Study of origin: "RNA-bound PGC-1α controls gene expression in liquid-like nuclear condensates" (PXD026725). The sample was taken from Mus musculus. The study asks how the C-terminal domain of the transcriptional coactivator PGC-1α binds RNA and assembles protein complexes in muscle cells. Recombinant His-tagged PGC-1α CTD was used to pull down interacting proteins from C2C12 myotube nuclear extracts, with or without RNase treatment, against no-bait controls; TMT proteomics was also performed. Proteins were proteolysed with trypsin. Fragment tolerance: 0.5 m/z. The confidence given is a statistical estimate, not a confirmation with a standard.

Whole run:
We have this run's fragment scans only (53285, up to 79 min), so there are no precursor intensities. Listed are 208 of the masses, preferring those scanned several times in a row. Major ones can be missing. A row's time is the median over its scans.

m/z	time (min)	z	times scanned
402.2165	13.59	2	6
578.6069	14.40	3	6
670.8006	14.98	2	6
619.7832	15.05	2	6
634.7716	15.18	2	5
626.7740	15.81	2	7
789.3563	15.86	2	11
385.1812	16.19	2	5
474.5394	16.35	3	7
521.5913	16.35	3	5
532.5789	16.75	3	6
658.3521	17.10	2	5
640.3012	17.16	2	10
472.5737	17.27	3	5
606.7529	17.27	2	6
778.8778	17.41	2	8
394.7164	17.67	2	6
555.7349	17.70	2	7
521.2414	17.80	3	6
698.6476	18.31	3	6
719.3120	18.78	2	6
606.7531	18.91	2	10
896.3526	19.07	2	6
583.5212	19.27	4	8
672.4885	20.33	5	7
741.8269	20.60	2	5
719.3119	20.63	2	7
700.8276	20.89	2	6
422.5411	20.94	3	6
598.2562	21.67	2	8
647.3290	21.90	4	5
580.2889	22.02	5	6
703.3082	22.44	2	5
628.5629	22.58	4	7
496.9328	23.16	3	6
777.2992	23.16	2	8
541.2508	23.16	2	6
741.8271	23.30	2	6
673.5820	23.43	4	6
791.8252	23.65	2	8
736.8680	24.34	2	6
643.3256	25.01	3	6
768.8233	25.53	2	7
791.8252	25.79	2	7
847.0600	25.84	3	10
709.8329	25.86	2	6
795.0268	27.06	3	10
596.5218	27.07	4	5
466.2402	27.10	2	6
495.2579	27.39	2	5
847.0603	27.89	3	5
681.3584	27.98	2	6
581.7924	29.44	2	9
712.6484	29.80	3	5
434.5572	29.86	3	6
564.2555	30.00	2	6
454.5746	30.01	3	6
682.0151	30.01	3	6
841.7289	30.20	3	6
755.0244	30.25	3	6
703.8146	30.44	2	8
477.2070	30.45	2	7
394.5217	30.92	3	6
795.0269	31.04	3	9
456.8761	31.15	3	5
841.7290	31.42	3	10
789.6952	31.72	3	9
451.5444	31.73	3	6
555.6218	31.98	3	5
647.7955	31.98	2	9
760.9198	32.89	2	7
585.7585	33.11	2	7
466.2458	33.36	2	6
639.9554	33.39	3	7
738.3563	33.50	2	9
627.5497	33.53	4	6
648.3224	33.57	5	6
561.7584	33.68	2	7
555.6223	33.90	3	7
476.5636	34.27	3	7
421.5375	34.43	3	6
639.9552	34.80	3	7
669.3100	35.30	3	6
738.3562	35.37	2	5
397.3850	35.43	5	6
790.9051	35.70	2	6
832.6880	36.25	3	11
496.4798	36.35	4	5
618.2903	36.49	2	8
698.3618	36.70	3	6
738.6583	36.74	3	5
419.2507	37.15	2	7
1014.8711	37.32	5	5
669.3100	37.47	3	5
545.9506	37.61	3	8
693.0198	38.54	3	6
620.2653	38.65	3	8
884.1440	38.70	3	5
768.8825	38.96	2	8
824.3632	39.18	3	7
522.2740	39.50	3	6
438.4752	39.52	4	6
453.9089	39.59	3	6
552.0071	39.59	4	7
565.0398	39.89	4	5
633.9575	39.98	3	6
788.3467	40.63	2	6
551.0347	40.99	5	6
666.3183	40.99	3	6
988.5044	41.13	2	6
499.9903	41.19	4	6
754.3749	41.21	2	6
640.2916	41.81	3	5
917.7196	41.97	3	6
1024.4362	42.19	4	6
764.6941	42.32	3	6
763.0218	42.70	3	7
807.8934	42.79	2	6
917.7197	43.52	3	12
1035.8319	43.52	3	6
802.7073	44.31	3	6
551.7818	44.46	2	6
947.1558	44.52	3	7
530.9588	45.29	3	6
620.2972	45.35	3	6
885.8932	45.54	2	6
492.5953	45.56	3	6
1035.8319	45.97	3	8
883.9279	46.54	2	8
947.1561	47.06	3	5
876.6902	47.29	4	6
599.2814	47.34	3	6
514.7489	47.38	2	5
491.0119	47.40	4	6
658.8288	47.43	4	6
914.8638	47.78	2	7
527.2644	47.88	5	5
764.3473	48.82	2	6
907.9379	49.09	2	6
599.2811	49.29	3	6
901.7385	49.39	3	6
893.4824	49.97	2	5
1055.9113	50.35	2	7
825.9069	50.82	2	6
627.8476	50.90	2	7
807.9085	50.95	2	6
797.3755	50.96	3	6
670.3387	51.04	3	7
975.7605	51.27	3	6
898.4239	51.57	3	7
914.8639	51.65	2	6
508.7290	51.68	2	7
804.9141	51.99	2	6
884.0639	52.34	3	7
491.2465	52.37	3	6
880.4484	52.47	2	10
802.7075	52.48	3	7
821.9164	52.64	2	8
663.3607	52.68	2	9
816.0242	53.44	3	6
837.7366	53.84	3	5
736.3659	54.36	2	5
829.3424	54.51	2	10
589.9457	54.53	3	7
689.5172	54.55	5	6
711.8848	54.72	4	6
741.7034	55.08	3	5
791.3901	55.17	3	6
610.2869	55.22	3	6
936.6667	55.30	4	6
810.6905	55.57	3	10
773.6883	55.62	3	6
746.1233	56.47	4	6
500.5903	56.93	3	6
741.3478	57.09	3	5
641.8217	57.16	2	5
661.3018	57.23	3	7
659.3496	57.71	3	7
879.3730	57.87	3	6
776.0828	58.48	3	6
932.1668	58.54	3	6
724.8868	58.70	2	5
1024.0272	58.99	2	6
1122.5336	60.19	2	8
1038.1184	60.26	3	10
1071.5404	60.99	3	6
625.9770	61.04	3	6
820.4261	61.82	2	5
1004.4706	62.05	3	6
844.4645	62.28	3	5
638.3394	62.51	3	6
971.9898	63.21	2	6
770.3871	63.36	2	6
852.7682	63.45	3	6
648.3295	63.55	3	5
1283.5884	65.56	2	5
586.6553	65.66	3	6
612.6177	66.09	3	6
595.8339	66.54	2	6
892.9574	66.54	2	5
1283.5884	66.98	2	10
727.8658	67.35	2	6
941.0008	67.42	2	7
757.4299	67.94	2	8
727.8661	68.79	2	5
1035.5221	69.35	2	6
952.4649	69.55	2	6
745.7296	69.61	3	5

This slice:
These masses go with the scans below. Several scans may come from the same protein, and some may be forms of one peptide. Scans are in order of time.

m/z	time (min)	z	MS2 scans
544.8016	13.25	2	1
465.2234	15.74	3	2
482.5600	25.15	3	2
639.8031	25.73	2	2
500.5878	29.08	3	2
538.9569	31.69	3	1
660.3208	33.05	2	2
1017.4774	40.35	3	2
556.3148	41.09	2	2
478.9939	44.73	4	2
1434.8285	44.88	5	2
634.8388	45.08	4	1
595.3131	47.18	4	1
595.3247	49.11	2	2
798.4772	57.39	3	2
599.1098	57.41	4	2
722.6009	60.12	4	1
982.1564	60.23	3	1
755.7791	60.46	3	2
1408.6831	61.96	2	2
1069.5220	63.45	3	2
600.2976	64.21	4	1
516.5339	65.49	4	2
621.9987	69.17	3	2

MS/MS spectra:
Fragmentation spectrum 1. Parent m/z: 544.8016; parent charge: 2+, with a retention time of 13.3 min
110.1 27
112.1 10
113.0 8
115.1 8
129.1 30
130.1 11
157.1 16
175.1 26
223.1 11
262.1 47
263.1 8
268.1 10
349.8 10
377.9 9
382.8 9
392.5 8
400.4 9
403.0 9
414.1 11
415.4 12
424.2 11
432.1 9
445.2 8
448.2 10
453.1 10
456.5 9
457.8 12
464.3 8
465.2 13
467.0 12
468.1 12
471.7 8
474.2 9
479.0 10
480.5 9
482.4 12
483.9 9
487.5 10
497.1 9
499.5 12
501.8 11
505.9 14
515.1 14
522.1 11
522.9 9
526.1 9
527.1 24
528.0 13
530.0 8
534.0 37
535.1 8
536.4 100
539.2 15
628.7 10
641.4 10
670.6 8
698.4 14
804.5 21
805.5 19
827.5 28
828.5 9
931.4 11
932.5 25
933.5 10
Peptide call: RKYLHESR
How sure: 99%
Protein: Nuclear transcription factor Y subunit alpha (Nfya, P23708)
Identified fragments:
175.1,y_1 +R
262.1,y_2 +S
641.4,y_5 +LHE
804.5,y_6 +Y
932.5,y_7 +K
467.0,y_7 2+
448.2,b_3 +RKY
698.4,b_5 +LH
827.5,b_6 +E
157.1,y_1-H2O
268.1,b_2-NH3
129.1,a_1
110.1,H immonium
828.5,b_6 isotope
933.5,y_7 isotope

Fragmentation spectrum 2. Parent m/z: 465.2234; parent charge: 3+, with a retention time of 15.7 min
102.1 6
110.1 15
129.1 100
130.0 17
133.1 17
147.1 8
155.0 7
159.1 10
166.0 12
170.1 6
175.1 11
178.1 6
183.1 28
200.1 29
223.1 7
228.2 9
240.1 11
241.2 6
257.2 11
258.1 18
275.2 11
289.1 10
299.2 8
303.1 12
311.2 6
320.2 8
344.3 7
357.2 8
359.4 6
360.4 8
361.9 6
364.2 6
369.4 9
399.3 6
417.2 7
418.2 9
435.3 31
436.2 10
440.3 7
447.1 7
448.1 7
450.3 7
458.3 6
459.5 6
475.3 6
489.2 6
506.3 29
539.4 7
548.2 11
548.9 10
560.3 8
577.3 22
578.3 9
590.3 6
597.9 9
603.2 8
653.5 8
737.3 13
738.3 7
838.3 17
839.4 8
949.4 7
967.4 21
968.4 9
Peptide call: AQVKETC[Carbamidomethyl]AAC[Carbamidomethyl]QK
How sure: 99%
Protein: LIM domain-containing protein 2 (Limd2, Q8BGB5)
Identified fragments:
147.1,y_1 +K
275.2,y_2 +Q
435.3,y_3 +C[Carbamidomethyl]
506.3,y_4 +A
577.3,y_5 +A
289.1,y_5 2+
737.3,y_6 +C[Carbamidomethyl]
369.4,y_6 2+
838.3,y_7 +T
967.4,y_8 +E
548.2,y_9 2+ +K
597.9,y_10 2+ +V
200.1,b_2 +AQ
299.2,b_3 +V
129.1,y_1-H2O
257.2,y_2-H2O
258.1,y_2-NH3
417.2,y_3-H2O
418.2,y_3-NH3
489.2,y_4-NH3
475.3,y_8-H2O 2+
183.1,b_2-NH3
320.2,b_6-H2O 2+
436.2,y_3 isotope
578.3,y_5 isotope
738.3,y_6 isotope
839.4,y_7 isotope
968.4,y_8 isotope

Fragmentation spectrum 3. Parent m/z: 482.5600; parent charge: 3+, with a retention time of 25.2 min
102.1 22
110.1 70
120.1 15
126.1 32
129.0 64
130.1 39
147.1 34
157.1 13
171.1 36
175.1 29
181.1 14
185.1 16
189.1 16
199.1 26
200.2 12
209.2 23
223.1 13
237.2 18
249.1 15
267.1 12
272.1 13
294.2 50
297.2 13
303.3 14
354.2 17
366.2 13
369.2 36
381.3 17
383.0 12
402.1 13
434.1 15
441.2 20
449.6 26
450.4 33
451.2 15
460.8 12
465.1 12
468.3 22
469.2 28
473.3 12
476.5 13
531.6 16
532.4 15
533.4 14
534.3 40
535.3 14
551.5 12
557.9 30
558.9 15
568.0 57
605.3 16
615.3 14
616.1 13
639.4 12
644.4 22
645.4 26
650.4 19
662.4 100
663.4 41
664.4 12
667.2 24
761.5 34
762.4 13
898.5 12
Peptide call: ESDSEHVPRDFK
How sure: 99%
Protein: Kinectin (Ktn1, Q61595)
Identified fragments:
147.1,y_1 +K
294.2,y_2 +F
662.4,y_5 +PRD
761.5,y_6 +V
381.3,y_6 2+
898.5,y_7 +H
449.6,y_7 2+
557.9,y_9 2+ +SE
615.3,y_10 2+ +D
129.0,y_1-H2O
644.4,y_5-H2O
199.1,b_2-H2O
568.0,b_10-H2O 2+
102.1,a_1
189.1,a_2
110.1,H immonium
120.1,F immonium
663.4,y_5 isotope
762.4,y_6 isotope

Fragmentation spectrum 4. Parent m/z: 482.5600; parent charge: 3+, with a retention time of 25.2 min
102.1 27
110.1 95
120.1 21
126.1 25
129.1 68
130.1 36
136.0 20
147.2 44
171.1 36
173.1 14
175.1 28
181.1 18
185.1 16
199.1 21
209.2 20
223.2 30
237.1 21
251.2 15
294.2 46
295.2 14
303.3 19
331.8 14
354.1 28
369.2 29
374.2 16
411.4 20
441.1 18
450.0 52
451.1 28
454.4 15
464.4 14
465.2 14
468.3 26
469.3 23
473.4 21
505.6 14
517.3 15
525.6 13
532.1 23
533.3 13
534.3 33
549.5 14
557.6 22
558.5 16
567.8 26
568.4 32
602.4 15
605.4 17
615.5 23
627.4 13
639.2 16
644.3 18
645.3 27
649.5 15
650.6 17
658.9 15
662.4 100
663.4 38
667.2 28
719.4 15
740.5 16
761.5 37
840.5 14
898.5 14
The same precursor as scan 3 and at about the same time. Shared peaks include scan 3's y_1, y_2, y_5, y_6, y_7, y_7 2+ and y_10 2+.
Peptide call: ESDSEHVPRDFK
How sure: 99%
Protein: Kinectin (Ktn1, Q61595)
Identified fragments:
147.2,y_1 +K
294.2,y_2 +F
662.4,y_5 +PRD
761.5,y_6 +V
898.5,y_7 +H
450.0,y_7 2+
615.5,y_10 2+ +DSE
658.9,y_11 2+ +S
129.1,y_1-H2O
644.3,y_5-H2O
645.3,y_5-NH3
199.1,b_2-H2O
102.1,a_1
110.1,H immonium
120.1,F immonium
663.4,y_5 isotope

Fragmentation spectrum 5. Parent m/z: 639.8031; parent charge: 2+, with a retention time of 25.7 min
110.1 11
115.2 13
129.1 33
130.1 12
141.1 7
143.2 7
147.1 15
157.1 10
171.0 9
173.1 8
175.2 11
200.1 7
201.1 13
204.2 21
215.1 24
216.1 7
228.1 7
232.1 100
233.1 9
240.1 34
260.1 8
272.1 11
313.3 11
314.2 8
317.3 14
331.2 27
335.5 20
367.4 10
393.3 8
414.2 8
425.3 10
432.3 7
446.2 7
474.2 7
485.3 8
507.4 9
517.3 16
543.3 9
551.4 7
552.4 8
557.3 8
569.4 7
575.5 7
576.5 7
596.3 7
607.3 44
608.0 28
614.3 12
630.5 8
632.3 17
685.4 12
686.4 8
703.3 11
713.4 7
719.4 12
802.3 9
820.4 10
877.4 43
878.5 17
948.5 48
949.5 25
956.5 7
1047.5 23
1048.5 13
Peptide call: AC[Carbamidomethyl]VAGTSDAEAVK
How sure: 99%
Protein: Kinectin (Ktn1, Q61595)
Identified fragments:
147.1,y_1 +K
317.3,y_3 +AV
446.2,y_4 +E
517.3,y_5 +A
632.3,y_6 +D
719.4,y_7 +S
820.4,y_8 +T
877.4,y_9 +G
948.5,y_10 +A
1047.5,y_11 +V
232.1,b_2 +AC[Carbamidomethyl]
331.2,b_3 +V
129.1,y_1-H2O
228.1,y_2-H2O
614.3,y_6-H2O
204.2,a_2
878.5,y_9 isotope
949.5,y_10 isotope
1048.5,y_11 isotope

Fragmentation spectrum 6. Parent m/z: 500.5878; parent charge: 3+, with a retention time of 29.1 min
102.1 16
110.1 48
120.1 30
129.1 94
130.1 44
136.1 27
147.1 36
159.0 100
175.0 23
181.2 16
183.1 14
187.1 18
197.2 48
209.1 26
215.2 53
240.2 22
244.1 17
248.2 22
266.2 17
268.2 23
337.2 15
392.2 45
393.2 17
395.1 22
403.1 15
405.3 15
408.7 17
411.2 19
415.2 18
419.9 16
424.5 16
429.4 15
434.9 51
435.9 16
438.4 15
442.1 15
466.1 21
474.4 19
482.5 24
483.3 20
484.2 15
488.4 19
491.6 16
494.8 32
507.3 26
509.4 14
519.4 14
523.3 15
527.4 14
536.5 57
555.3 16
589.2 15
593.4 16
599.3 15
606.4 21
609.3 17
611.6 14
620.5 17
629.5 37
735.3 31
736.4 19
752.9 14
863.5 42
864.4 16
Peptide call: ELWAHKEVDSGTK
How sure: 99%
Protein: LIM domain-containing protein 2 (Limd2, Q8BGB5)
Identified fragments:
147.1,y_1 +K
248.2,y_2 +T
392.2,y_4 +SG
507.3,y_5 +D
606.4,y_6 +V
735.3,y_7 +E
863.5,y_8 +K
536.5,y_10 2+ +AH
629.5,y_11 2+ +W
129.1,y_1-H2O
411.2,b_3-H2O
488.4,b_8-H2O 2+
102.1,a_1
215.2,a_2
609.3,a_5
494.8,prec-H2O 3+
110.1,H immonium
159.0,W immonium
736.4,y_7 isotope
864.4,y_8 isotope

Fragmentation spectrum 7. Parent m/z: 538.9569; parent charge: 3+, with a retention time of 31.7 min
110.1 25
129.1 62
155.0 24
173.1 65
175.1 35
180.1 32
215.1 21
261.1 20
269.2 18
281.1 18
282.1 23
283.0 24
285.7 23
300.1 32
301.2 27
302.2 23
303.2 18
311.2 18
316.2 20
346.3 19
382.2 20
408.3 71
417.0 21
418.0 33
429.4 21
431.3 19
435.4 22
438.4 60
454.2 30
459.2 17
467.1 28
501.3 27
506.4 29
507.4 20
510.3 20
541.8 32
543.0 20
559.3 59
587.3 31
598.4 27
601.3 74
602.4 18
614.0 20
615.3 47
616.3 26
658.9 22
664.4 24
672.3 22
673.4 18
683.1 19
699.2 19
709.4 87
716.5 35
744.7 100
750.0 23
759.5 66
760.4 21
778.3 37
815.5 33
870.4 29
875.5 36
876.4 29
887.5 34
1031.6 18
Peptide call: ASKEQALQSLQQQR
How sure: 99%
Protein: Early endosome antigen 1 (Eea1, Q8BL66)
Identified fragments:
175.1,y_1 +R
303.2,y_2 +Q
431.3,y_3 +Q
559.3,y_4 +Q
672.3,y_5 +L
759.5,y_6 +S
887.5,y_7 +Q
501.3,y_8 2+ +L
615.3,b_6
870.4,y_7-NH3
435.4,y_7-H2O 2+
269.2,b_3-H2O
760.4,y_6 isotope

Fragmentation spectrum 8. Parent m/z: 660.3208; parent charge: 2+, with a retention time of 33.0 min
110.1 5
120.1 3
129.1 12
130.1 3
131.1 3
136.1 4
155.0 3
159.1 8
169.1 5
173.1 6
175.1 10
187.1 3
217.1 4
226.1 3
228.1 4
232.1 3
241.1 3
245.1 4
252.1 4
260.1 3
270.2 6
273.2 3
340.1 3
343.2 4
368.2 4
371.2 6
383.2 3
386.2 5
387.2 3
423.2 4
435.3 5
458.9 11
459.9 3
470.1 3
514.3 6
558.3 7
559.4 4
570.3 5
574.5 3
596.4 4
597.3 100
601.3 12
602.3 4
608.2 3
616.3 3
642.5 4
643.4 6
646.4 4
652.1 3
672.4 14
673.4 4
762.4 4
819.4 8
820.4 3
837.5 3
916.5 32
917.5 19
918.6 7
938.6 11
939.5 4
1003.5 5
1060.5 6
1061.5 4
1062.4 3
Peptide call: TGTGSPFAGNSPAR
How sure: 99%
Protein: Zinc finger CCCH domain-containing protein 4 (Zc3h4, Q6ZPZ3)
Identified fragments:
175.1,y_1 +R
343.2,y_3 +PA
601.3,y_6 +GNS
672.4,y_7 +A
819.4,y_8 +F
916.5,y_9 +P
458.9,y_9 2+
1003.5,y_10 +S
1060.5,y_11 +G
159.1,b_2 +TG
260.1,b_3 +T
228.1,y_2-H2O
386.2,b_5-H2O
232.1,a_3
120.1,F immonium
602.3,y_6 isotope
673.4,y_7 isotope
820.4,y_8 isotope
917.5,y_9 isotope
1061.5,y_11 isotope

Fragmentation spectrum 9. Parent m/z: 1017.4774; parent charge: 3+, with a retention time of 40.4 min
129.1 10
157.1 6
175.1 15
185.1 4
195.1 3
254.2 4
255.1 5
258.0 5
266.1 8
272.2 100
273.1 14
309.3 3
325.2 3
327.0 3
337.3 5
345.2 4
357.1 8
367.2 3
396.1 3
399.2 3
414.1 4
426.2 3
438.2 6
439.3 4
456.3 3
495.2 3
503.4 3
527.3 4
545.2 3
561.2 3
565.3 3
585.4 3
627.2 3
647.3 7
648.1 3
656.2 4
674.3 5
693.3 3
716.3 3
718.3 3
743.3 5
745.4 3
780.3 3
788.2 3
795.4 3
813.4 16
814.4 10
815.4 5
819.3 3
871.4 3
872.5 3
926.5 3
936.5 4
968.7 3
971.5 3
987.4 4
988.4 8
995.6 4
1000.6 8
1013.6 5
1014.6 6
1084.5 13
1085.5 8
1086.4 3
Peptide call: AAKPC[Carbamidomethyl]PTEASPPAASPSGDSSPPATAPYDPR
How sure: 90%
Protein: Zinc finger CCCH domain-containing protein 4 (Zc3h4, Q6ZPZ3)
Identified fragments:
175.1,y_1 +R
272.2,y_2 +P
647.3,y_5 +PYD
718.3,y_6 +A
819.3,y_7 +T
1084.5,y_10 +PPA
926.5,b_9
1013.6,b_10 +S
157.1,y_1-H2O
255.1,y_2-NH3
648.1,y_5 isotope
1085.5,y_10 isotope

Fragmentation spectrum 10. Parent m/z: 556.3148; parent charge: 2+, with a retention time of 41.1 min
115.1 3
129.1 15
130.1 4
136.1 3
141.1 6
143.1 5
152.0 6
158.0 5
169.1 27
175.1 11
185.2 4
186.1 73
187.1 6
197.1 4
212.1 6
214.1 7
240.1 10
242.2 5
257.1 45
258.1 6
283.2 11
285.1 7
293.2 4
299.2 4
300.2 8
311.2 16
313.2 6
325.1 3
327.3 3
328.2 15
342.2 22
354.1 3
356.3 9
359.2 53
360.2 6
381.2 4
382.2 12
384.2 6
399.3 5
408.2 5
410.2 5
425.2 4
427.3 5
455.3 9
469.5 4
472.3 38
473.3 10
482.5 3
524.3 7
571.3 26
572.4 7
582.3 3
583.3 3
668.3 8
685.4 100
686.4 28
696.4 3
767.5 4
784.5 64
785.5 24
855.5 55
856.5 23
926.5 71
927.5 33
Peptide call: GQPAAVPKSTR
How sure: 30%
Alternatives: GQAPAVPKSTR, probability 20%; anything else, probability 50%
The order of two neighbouring residues is in doubt.
Protein: PNMA family member 8B (Pnma8b, G3X9N3), if the peptide is right
Identified fragments for the leading candidate:
175.1,y_1 +R
926.5,y_9
186.1,b_2 +GQ
283.2,b_3 +P
354.1,b_4 +A
425.2,b_5 +A
524.3,b_6 +V
571.3,y_5-NH3
169.1,b_2-NH3
408.2,b_5-NH3
572.4,y_5-NH3 isotope
927.5,y_9 isotope

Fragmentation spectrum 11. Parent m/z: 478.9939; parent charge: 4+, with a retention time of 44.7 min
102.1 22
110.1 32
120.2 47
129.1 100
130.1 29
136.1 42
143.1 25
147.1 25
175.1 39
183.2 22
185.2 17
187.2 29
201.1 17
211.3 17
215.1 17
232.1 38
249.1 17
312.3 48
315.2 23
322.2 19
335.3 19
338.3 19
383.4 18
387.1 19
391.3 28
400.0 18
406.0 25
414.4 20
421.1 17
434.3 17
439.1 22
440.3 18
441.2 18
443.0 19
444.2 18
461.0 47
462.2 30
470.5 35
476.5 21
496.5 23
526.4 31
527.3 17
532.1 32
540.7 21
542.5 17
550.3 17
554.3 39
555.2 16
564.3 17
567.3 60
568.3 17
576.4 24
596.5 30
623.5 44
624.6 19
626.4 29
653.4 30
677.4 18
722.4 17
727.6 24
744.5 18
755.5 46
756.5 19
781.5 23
Peptide call: AC[Carbamidomethyl]VAGTSDAEAVKVLEHR
How sure: 99%
Protein: Kinectin (Ktn1, Q61595)
Identified fragments:
175.1,y_1 +R
312.3,y_2 +H
554.3,y_4 +LE
653.4,y_5 +V
781.5,y_6 +K
476.5,y_8 2+ +AV
576.4,y_10 2+ +AE
677.4,y_12 2+ +SD
232.1,b_2 +AC[Carbamidomethyl]
110.1,H immonium
555.2,y_4 isotope

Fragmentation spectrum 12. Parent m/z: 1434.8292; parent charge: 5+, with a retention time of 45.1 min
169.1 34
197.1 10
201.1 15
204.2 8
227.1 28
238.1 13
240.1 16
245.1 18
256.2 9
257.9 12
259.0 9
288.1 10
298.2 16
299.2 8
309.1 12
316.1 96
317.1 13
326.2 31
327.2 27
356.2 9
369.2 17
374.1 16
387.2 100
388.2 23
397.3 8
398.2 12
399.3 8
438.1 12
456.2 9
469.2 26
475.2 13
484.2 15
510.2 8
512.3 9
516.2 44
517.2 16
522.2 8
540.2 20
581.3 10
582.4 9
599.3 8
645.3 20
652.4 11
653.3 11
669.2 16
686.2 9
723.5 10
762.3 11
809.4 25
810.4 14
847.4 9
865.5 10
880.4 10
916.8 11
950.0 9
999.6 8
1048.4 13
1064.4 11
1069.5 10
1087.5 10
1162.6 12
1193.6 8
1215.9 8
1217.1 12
Peptide call: none found

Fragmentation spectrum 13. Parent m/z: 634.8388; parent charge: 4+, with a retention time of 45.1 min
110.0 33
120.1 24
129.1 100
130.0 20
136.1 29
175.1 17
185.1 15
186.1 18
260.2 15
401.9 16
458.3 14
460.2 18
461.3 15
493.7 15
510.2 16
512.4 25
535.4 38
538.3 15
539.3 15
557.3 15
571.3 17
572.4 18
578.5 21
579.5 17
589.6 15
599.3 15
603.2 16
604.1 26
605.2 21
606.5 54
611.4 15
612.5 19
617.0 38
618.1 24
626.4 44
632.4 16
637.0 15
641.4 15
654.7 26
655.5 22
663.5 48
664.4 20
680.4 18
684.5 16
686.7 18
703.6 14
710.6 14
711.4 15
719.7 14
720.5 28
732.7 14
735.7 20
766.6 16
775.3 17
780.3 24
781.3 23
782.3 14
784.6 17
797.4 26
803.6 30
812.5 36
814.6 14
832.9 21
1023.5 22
Peptide call: ISKEILTQGQLNSTSGVNKESFR
How sure: 99%
Protein: Lysine-specific demethylase 9 (Rsbn1, Q80T69)
Identified fragments:
175.1,y_1 +R
538.3,y_4 +ESF
780.3,y_6 +NK
1023.5,y_9 +SGV
512.4,y_9 2+
719.7,y_13 2+
812.5,y_15 2+ +GQ
458.3,b_4
571.3,b_5 +I
684.5,b_6 +L
606.5,y_11 2+ or b_11 2+
663.5,y_12 2+ or b_12 2+
120.1,F immonium

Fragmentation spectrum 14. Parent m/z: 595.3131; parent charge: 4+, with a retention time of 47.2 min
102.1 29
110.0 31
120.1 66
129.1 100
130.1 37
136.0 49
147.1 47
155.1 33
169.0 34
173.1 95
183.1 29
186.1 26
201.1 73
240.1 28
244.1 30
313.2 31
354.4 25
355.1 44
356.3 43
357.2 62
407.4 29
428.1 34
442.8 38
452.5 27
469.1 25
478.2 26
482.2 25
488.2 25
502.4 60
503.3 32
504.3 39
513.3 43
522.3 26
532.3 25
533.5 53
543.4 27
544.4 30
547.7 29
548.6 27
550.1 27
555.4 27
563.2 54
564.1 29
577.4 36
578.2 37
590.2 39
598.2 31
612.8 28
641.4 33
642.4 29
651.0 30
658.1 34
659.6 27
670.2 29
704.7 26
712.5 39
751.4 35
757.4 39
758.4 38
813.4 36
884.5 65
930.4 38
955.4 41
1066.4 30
Peptide call: AEVQKLQALANEQAATAHEVEK
How sure: 90%
Protein: a variant or close relative of Kinectin (Ktn1, Q61595)
Identified fragments:
147.1,y_1 +K
504.3,y_4 +EVE
641.4,y_5 +H
813.4,y_7 +TA
407.4,y_7 2+
884.5,y_8 +A
955.4,y_9 +A
478.2,y_9 2+
651.0,y_18 3+
201.1,b_2 +AE
428.1,b_4 +VQ
183.1,b_2-H2O
173.1,a_2
712.5,b_13 2+ or y_6
110.0,H immonium

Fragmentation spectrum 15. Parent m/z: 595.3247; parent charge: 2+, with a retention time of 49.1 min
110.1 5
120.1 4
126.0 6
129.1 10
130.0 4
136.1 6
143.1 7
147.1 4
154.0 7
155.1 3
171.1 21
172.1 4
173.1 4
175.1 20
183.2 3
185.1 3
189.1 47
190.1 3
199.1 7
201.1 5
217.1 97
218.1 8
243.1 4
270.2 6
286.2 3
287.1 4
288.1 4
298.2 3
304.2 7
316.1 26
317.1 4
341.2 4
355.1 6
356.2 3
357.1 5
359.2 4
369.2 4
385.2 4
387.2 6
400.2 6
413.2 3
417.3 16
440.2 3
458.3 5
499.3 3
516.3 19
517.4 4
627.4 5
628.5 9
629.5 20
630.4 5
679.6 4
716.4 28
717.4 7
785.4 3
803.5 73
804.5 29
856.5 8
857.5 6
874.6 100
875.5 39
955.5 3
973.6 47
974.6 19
Peptide call: ESVSLLEKER
How sure: 99%
Protein: Early endosome antigen 1 (Eea1, Q8BL66)
Identified fragments:
175.1,y_1 +R
304.2,y_2 +E
874.6,y_7
973.6,y_8 +V
217.1,b_2 +ES
316.1,b_3 +V
516.3,b_5 +SL
629.5,b_6 +L
286.2,y_2-H2O
287.1,y_2-NH3
856.5,y_7-H2O
955.5,y_8-H2O
199.1,b_2-H2O
298.2,b_3-H2O
385.2,b_4-H2O
189.1,a_2
517.4,b_5 isotope
630.4,b_6 isotope
875.5,y_7 isotope
974.6,y_8 isotope

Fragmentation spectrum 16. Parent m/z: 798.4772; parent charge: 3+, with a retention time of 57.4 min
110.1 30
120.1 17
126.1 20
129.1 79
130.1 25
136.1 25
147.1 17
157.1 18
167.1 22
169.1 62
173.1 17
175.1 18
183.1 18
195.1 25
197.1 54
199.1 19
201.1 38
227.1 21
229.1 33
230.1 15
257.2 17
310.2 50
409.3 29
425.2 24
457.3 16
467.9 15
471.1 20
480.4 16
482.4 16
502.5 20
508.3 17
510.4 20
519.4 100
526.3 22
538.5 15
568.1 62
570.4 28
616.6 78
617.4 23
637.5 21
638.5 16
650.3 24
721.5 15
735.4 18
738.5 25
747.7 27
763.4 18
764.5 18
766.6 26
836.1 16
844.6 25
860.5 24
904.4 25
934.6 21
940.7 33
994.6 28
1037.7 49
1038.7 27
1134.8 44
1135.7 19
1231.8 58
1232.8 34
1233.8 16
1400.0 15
Peptide call: VEPVLVTKQPAPPPPLEAAALKK
How sure: 99%
Protein: Kinectin (Ktn1, Q61595)
Identified fragments:
147.1,y_1 +K
940.7,y_9
471.1,y_9 2+
1037.7,y_10 +P
519.4,y_10 2+
1134.8,y_11 +P
568.1,y_11 2+
1231.8,y_12 +P
616.6,y_12 2+
1400.0,y_14 +PA
229.1,b_2 +VE
425.2,b_4 +PV
538.5,b_5 +L
637.5,b_6 +V
738.5,b_7 +T
994.6,b_9 +KQ
129.1,y_1-H2O
201.1,a_2
510.4,a_5 or y_15 3+
1038.7,y_10 isotope
1135.7,y_11 isotope
1232.8,y_12 isotope

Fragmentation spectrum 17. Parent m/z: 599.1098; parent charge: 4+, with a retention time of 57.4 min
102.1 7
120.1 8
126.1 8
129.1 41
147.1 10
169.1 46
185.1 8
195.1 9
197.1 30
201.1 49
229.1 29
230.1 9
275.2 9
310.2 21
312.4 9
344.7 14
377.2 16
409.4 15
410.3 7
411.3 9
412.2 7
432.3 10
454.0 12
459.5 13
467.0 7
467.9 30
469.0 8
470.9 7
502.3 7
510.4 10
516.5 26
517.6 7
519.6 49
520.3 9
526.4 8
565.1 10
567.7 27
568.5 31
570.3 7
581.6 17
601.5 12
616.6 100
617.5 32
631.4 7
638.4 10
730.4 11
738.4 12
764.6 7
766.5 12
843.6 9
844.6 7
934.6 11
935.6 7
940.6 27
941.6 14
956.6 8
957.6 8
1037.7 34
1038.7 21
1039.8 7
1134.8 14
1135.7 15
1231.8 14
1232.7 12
Same neutral mass as scan 16, in a different charge state and at about the same time. Shared peaks include scan 16's y_1, y_9, y_9 2+, y_10, y_10 2+, y_11, y_12 and y_12 2+.
Peptide call: VEPVLVTKQPAPPPPLEAAALKK
How sure: 99%
Protein: Kinectin (Ktn1, Q61595)
Identified fragments:
147.1,y_1 +K
275.2,y_2 +K
459.5,y_4 +AL
601.5,y_6 +AA
730.4,y_7 +E
843.6,y_8 +L
940.6,y_9 +P
470.9,y_9 2+
1037.7,y_10 +P
519.6,y_10 2+
1134.8,y_11 +P
1231.8,y_12 +P
616.6,y_12 2+
411.3,y_12 3+
764.6,y_15 2+ +QPA
229.1,b_2 +VE
738.4,b_7
129.1,y_1-H2O
201.1,a_2
510.4,a_5 or y_15 3+
941.6,y_9 isotope
1038.7,y_10 isotope
1232.7,y_12 isotope

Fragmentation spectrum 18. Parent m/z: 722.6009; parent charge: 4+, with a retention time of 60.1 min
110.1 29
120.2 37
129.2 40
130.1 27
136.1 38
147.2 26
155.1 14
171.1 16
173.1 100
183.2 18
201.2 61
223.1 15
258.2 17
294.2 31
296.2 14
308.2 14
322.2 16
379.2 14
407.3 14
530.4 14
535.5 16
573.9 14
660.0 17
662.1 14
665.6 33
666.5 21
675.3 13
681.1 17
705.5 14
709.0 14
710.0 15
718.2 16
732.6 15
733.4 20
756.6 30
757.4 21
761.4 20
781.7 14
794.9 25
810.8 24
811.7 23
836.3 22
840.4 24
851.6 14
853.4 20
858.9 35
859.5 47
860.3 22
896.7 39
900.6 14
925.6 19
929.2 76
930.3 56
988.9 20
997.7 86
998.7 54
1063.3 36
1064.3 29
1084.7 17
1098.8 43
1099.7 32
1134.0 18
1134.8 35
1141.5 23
Peptide call: LSLGSYAAMHGEFYC[Carbamidomethyl]RPHFQQLFK
How sure: 99%
Protein: LIM domain-containing protein 2 (Limd2, Q8BGB5)
Identified fragments:
147.2,y_1 +K
294.2,y_2 +F
407.3,y_3 +L
535.5,y_4 +Q
681.1,y_10 2+
836.3,y_12 2+ +FY
900.6,y_13 2+ +E
929.2,y_14 2+ +G
997.7,y_15 2+ +H
665.6,y_15 3+
1063.3,y_16 2+ +M
1098.8,y_17 2+ +A
1134.0,y_18 2+ +A
756.6,y_18 3+
858.9,y_21 3+ +GSY
896.7,y_22 3+ +L
201.2,b_2 +LS
129.2,y_1-H2O
183.2,b_2-H2O
296.2,b_3-H2O
173.1,a_2
718.2,prec-H2O 4+
110.1,H immonium
120.2,F immonium
136.1,Y immonium

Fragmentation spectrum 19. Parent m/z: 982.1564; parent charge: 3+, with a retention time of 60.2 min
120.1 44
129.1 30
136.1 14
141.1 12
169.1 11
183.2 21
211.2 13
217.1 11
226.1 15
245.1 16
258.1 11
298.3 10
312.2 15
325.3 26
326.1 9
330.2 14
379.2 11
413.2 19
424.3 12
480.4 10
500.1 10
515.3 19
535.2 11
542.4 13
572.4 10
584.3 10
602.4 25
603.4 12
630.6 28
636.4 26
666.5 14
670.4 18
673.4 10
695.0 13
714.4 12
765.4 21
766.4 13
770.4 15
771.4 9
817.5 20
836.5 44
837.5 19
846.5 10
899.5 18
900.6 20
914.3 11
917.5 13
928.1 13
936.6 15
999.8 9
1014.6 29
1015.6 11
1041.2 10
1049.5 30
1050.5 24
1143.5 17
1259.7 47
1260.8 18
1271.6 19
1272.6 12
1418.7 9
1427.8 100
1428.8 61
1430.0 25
Peptide call: KLSDASPAEDEQFVPAPLNVAETSSSVR
How sure: 99%
Protein: Kinectin (Ktn1, Q61595)
Identified fragments:
535.2,y_5
636.4,y_6 +T
765.4,y_7 +E
836.5,y_8 +A
1049.5,y_10 +NV
1259.7,y_12 +PL
630.6,y_12 2+
1427.8,y_14 +PA
714.4,y_14 2+
515.3,b_5
258.1,b_5 2+
602.4,b_6 +S
770.4,b_8 +PA
899.5,b_9 +E
1143.5,b_11 +DE
572.4,b_11 2+
1271.6,b_12 +Q
1418.7,b_13 +F
584.3,b_6-H2O
1014.6,b_10 or y_19-H2O 2+
120.1,F immonium
603.4,b_6 isotope
766.4,y_7 isotope
771.4,b_8 isotope
1050.5,y_10 isotope
1260.8,y_12 isotope
1272.6,b_12 isotope
1428.8,y_14 isotope

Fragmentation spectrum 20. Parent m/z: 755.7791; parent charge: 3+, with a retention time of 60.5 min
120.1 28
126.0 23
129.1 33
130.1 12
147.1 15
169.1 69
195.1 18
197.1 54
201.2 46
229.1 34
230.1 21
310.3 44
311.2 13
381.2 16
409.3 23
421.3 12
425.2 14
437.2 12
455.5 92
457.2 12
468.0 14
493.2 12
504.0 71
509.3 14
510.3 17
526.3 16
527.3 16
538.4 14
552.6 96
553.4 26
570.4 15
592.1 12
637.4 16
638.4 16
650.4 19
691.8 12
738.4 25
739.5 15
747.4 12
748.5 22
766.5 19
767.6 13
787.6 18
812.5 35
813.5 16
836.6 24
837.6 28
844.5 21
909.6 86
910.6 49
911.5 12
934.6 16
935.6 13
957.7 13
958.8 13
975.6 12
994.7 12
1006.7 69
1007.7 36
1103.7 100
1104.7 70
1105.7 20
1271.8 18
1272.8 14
Against scan 16, the neutral mass is about 128.09 Da lighter. Recurring here: scan 16's b_2, b_4, b_5, b_6, b_7 and y_1. Shifted by that mass, divided by the ion's charge: scan 16's y_9 to 812.5 (y_8 here), y_10 to 909.6 (y_9 here), y_10 2+ to 455.5 (y_9 2+ here), y_11 to 1006.7 (y_10 here), y_11 2+ to 504.0 (y_10 2+ here).
Peptide call: VEPVLVTKQPAPPPPLEAAALK
How sure: 99%
Protein: Kinectin (Ktn1, Q61595)
Identified fragments:
147.1,y_1 +K
812.5,y_8
909.6,y_9 +P
455.5,y_9 2+
1006.7,y_10 +P
504.0,y_10 2+
1103.7,y_11 +P
552.6,y_11 2+
1271.8,y_13 +PA
229.1,b_2 +VE
425.2,b_4 +PV
538.4,b_5 +L
637.4,b_6 +V
738.4,b_7 +T
129.1,y_1-H2O
201.2,a_2
510.3,a_5 or y_15 3+
994.7,b_9 or b_20-H2O 2+
739.5,b_7 isotope
813.5,y_8 isotope
910.6,y_9 isotope
1007.7,y_10 isotope
1104.7,y_11 isotope
1272.8,y_13 isotope

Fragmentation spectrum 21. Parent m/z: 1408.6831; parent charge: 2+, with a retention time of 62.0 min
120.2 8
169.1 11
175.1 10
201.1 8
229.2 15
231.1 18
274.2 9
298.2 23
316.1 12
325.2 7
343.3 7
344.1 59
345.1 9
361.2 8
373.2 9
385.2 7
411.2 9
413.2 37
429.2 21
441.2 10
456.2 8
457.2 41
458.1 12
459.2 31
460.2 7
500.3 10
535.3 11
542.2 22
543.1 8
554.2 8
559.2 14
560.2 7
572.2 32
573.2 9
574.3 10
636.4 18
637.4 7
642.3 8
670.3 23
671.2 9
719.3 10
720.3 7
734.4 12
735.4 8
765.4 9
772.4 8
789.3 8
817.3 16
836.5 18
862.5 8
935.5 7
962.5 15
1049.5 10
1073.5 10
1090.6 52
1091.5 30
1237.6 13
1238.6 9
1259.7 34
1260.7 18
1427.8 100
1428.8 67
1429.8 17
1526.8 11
Relative to scan 19, the neutral mass is about 128.10 Da lighter. Shared peaks include scan 19's y_5, y_6, y_7, y_8, y_10, y_12 and y_14. Shifted by that mass: that scan's b_8 to 642.3 (b_7 here).
Peptide call: LSDASPAEDEQFVPAPLNVAETSSSVR
How sure: 99%
Protein: Kinectin (Ktn1, Q61595)
Identified fragments:
175.1,y_1 +R
274.2,y_2 +V
361.2,y_3 +S
535.3,y_5 +SS
636.4,y_6 +T
765.4,y_7 +E
836.5,y_8 +A
935.5,y_9 +V
1049.5,y_10 +N
1259.7,y_12 +PL
1427.8,y_14 +PA
1526.8,y_15 +V
201.1,b_2 +LS
316.1,b_3 +D
642.3,b_7
343.3,y_3-H2O
344.1,y_3-NH3
298.2,b_3-H2O
456.2,b_5-H2O
554.2,b_6-NH3
120.2,F immonium
637.4,y_6 isotope
1260.7,y_12 isotope
1428.8,y_14 isotope

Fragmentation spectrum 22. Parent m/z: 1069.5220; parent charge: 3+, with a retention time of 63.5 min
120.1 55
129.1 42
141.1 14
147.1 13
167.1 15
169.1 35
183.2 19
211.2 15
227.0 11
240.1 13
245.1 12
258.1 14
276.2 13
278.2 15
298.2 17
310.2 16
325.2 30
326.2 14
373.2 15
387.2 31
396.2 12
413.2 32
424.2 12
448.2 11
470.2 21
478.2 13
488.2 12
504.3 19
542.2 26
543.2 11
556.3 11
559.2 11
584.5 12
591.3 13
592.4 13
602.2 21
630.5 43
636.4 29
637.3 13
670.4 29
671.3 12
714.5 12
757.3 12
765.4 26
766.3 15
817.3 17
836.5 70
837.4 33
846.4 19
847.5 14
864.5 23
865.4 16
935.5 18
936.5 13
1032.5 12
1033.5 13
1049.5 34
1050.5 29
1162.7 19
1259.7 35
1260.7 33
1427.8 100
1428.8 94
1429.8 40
Against scan 19, the neutral mass is about 262.10 Da heavier. The peaks in common include that scan's y_6, y_7, y_8, y_10, y_12, y_12 2+, y_14 and y_14 2+. Shifted by that mass: scan 19's b_6 to 864.5 (b_8 here), b_8 to 1032.5 (b_10 here).
Peptide call: DFKLSDASPAEDEQFVPAPLNVAETSSSVR
How sure: 90%
Protein: Kinectin (Ktn1, Q61595)
Identified fragments:
448.2,y_4
636.4,y_6 +TS
765.4,y_7 +E
836.5,y_8 +A
935.5,y_9 +V
1049.5,y_10 +N
1162.7,y_11 +L
1259.7,y_12 +P
630.5,y_12 2+
1427.8,y_14 +PA
714.5,y_14 2+
504.3,b_4
591.3,b_5 +S
864.5,b_8 +DAS
1032.5,b_10 +PA
245.1,b_2-H2O
373.2,b_3-H2O
846.4,b_8-H2O
120.1,F immonium
637.3,y_6 isotope
766.3,y_7 isotope
865.4,b_8 isotope
936.5,y_9 isotope
1260.7,y_12 isotope
1428.8,y_14 isotope

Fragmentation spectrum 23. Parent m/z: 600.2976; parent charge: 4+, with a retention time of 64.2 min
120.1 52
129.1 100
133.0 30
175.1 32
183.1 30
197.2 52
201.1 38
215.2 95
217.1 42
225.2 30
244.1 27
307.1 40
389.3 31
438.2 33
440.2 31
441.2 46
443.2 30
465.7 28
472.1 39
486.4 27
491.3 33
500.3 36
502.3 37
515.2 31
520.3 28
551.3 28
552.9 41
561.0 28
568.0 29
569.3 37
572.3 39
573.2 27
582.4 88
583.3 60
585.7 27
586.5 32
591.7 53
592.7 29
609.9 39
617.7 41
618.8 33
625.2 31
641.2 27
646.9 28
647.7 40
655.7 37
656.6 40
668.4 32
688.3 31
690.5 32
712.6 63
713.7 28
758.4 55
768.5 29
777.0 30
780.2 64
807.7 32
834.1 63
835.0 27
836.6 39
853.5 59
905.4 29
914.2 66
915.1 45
Peptide call: EITDLC[Carbamidomethyl]NELESLKNAVEHQR
How sure: 99%
Protein: Kinectin (Ktn1, Q61595)
Identified fragments:
175.1,y_1 +R
440.2,y_3 +HQ
569.3,y_4 +E
668.4,y_5 +V
853.5,y_7 +NA
591.7,y_10 2+ +SLK
655.7,y_11 2+ +E
712.6,y_12 2+ +L
777.0,y_13 2+ +E
834.1,y_14 2+ +N
914.2,y_15 2+ +C[Carbamidomethyl]
572.3,b_5
551.3,y_4-H2O
646.9,y_11-H2O 2+
215.2,a_2
905.4,y_15-NH3 2+ or y_15-H2O 2+

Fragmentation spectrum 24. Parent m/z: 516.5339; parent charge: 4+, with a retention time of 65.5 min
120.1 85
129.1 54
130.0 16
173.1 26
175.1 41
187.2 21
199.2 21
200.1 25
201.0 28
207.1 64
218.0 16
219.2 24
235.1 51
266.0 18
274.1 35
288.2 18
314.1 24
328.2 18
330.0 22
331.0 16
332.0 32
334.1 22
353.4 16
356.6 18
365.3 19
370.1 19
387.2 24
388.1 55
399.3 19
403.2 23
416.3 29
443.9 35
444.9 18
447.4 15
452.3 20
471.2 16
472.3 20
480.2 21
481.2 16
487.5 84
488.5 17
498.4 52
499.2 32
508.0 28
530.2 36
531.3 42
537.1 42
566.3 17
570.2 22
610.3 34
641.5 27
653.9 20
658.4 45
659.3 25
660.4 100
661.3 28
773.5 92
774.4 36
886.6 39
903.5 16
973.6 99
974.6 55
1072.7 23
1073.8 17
Peptide call: AKQSDQVSFVSLIEDLKR
How sure: 99%
Protein: Kinectin (Ktn1, Q61595)
Identified fragments:
175.1,y_1 +R
416.3,y_3 +LK
531.3,y_4 +D
660.4,y_5 +E
773.5,y_6 +I
886.6,y_7 +L
443.9,y_7 2+
973.6,y_8 +S
1072.7,y_9 +V
537.1,y_9 2+
610.3,y_10 2+ +F
653.9,y_11 2+ +S
200.1,b_2 +AK
328.2,b_3 +Q
530.2,b_5 +SD
658.4,b_6 +Q
399.3,y_3-NH3
387.2,y_6 2+ or a_4
487.5,y_8 2+ or b_9-H2O 2+
120.1,F immonium
659.3,b_6 isotope
661.3,y_5 isotope
774.4,y_6 isotope
974.6,y_8 isotope
1073.8,y_9 isotope

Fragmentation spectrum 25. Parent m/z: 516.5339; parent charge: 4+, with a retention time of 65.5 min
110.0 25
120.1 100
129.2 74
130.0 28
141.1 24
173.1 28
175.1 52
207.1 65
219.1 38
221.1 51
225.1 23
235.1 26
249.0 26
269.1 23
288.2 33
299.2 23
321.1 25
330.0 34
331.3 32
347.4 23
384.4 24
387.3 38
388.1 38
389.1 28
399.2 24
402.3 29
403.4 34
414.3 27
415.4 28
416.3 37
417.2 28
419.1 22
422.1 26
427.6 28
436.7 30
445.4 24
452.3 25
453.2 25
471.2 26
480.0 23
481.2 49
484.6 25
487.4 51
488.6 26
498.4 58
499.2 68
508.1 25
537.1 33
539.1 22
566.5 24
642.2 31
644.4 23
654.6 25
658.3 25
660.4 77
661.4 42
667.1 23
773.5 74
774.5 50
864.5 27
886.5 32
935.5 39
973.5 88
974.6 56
The same precursor as scan 24 and at about the same time. The peaks in common include scan 24's b_6, y_1, y_3, y_5, y_6, y_7, y_8 and y_9 2+.
Peptide call: AKQSDQVSFVSLIEDLKR
How sure: 99%
Protein: Kinectin (Ktn1, Q61595)
Identified fragments:
175.1,y_1 +R
416.3,y_3 +LK
660.4,y_5 +ED
773.5,y_6 +I
886.5,y_7 +L
973.5,y_8 +S
537.1,y_9 2+ +V
658.3,b_6
387.3,y_6 2+ or a_4
487.4,y_8 2+ or b_9-H2O 2+
120.1,F immonium
661.4,y_5 isotope
974.6,y_8 isotope

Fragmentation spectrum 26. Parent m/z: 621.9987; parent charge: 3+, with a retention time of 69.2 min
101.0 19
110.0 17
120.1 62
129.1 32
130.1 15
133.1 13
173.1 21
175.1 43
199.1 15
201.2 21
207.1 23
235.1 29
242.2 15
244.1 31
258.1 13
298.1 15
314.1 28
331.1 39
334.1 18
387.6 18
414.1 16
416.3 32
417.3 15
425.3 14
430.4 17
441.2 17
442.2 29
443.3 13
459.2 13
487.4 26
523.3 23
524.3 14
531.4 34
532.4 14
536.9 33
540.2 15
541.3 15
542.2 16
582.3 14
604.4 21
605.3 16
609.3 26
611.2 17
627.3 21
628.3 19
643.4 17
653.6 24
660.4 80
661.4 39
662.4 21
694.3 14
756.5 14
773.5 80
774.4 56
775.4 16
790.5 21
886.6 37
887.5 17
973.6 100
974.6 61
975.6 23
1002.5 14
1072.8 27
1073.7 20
Compared with scan 24, this peptide measures about 199.13 Da lighter. Shared peaks include scan 24's y_3, y_4, y_5, y_6, y_7, y_8, y_9 and y_9 2+. Moved by the same mass: that scan's b_5 to 331.1 (b_3 here), b_6 to 459.2 (b_4 here).
Peptide call: QSDQVSFVSLIEDLKR
How sure: 99%
Protein: Kinectin (Ktn1, Q61595)
Identified fragments:
175.1,y_1 +R
416.3,y_3 +LK
531.4,y_4 +D
660.4,y_5 +E
773.5,y_6 +I
886.6,y_7 +L
973.6,y_8 +S
487.4,y_8 2+
1072.8,y_9 +V
536.9,y_9 2+
331.1,b_3 +QSD
459.2,b_4 +Q
643.4,y_5-NH3
199.1,b_2-NH3
314.1,b_3-NH3
441.2,b_4-H2O
442.2,b_4-NH3
540.2,b_5-H2O
627.3,b_6-H2O
101.0,a_1
120.1,F immonium
532.4,y_4 isotope
661.4,y_5 isotope
887.5,y_7 isotope
974.6,y_8 isotope
1073.7,y_9 isotope

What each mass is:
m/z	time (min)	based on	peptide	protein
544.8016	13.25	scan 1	RKYLHESR	Nfya
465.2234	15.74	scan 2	AQVKETC[Carbamidomethyl]AAC[Carbamidomethyl]QK	Limd2
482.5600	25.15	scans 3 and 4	ESDSEHVPRDFK	Ktn1
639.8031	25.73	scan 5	AC[Carbamidomethyl]VAGTSDAEAVK	Ktn1
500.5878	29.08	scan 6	ELWAHKEVDSGTK	Limd2
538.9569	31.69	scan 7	ASKEQALQSLQQQR	Eea1
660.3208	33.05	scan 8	TGTGSPFAGNSPAR	Zc3h4
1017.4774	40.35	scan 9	AAKPC[Carbamidomethyl]PTEASPPAASPSGDSSPPATAPYDPR	Zc3h4
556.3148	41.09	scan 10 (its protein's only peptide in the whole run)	GQPAAVPKSTR (only a guess)	Pnma8b, if the peptide is right (rests on one peptide)
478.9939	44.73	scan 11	AC[Carbamidomethyl]VAGTSDAEAVKVLEHR	Ktn1
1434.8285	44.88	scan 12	unlabelled	-
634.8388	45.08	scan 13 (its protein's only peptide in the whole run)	ISKEILTQGQLNSTSGVNKESFR	Rsbn1 (rests on one peptide)
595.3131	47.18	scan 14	AEVQKLQALANEQAATAHEVEK	a variant or close relative of Ktn1
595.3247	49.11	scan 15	ESVSLLEKER	Eea1
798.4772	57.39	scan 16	VEPVLVTKQPAPPPPLEAAALKK	Ktn1
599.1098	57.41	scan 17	VEPVLVTKQPAPPPPLEAAALKK	Ktn1
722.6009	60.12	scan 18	LSLGSYAAMHGEFYC[Carbamidomethyl]RPHFQQLFK	Limd2
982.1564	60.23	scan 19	KLSDASPAEDEQFVPAPLNVAETSSSVR	Ktn1
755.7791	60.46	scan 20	VEPVLVTKQPAPPPPLEAAALK	Ktn1
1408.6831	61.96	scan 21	LSDASPAEDEQFVPAPLNVAETSSSVR	Ktn1
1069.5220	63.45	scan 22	DFKLSDASPAEDEQFVPAPLNVAETSSSVR	Ktn1
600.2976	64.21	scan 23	EITDLC[Carbamidomethyl]NELESLKNAVEHQR	Ktn1
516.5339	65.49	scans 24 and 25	AKQSDQVSFVSLIEDLKR	Ktn1
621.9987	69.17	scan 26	QSDQVSFVSLIEDLKR	Ktn1

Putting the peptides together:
- Scans 2, 6 and 18: 3 peptides of LIM domain-containing protein 2 (Limd2, Q8BGB5). These scans cover residues 35-46, 75-98 and 114-126 of its 128 residues.
- Scans 3, 4, 5, 11, 14, 16, 17, 19, 20, 21, 22, 23, 24, 25 and 26: 12 peptides of Kinectin (Ktn1, Q61595) or of its close relatives.
- Scans 7 and 15: 2 peptides of Early endosome antigen 1 (Eea1, Q8BL66). These scans cover residues 537-546 and 744-757 of its 1411 residues.
- Scans 8 and 9: 2 peptides of Zinc finger CCCH domain-containing protein 4 (Zc3h4, Q6ZPZ3). These scans cover residues 1095-1125 and 1266-1279 of its 1304 residues.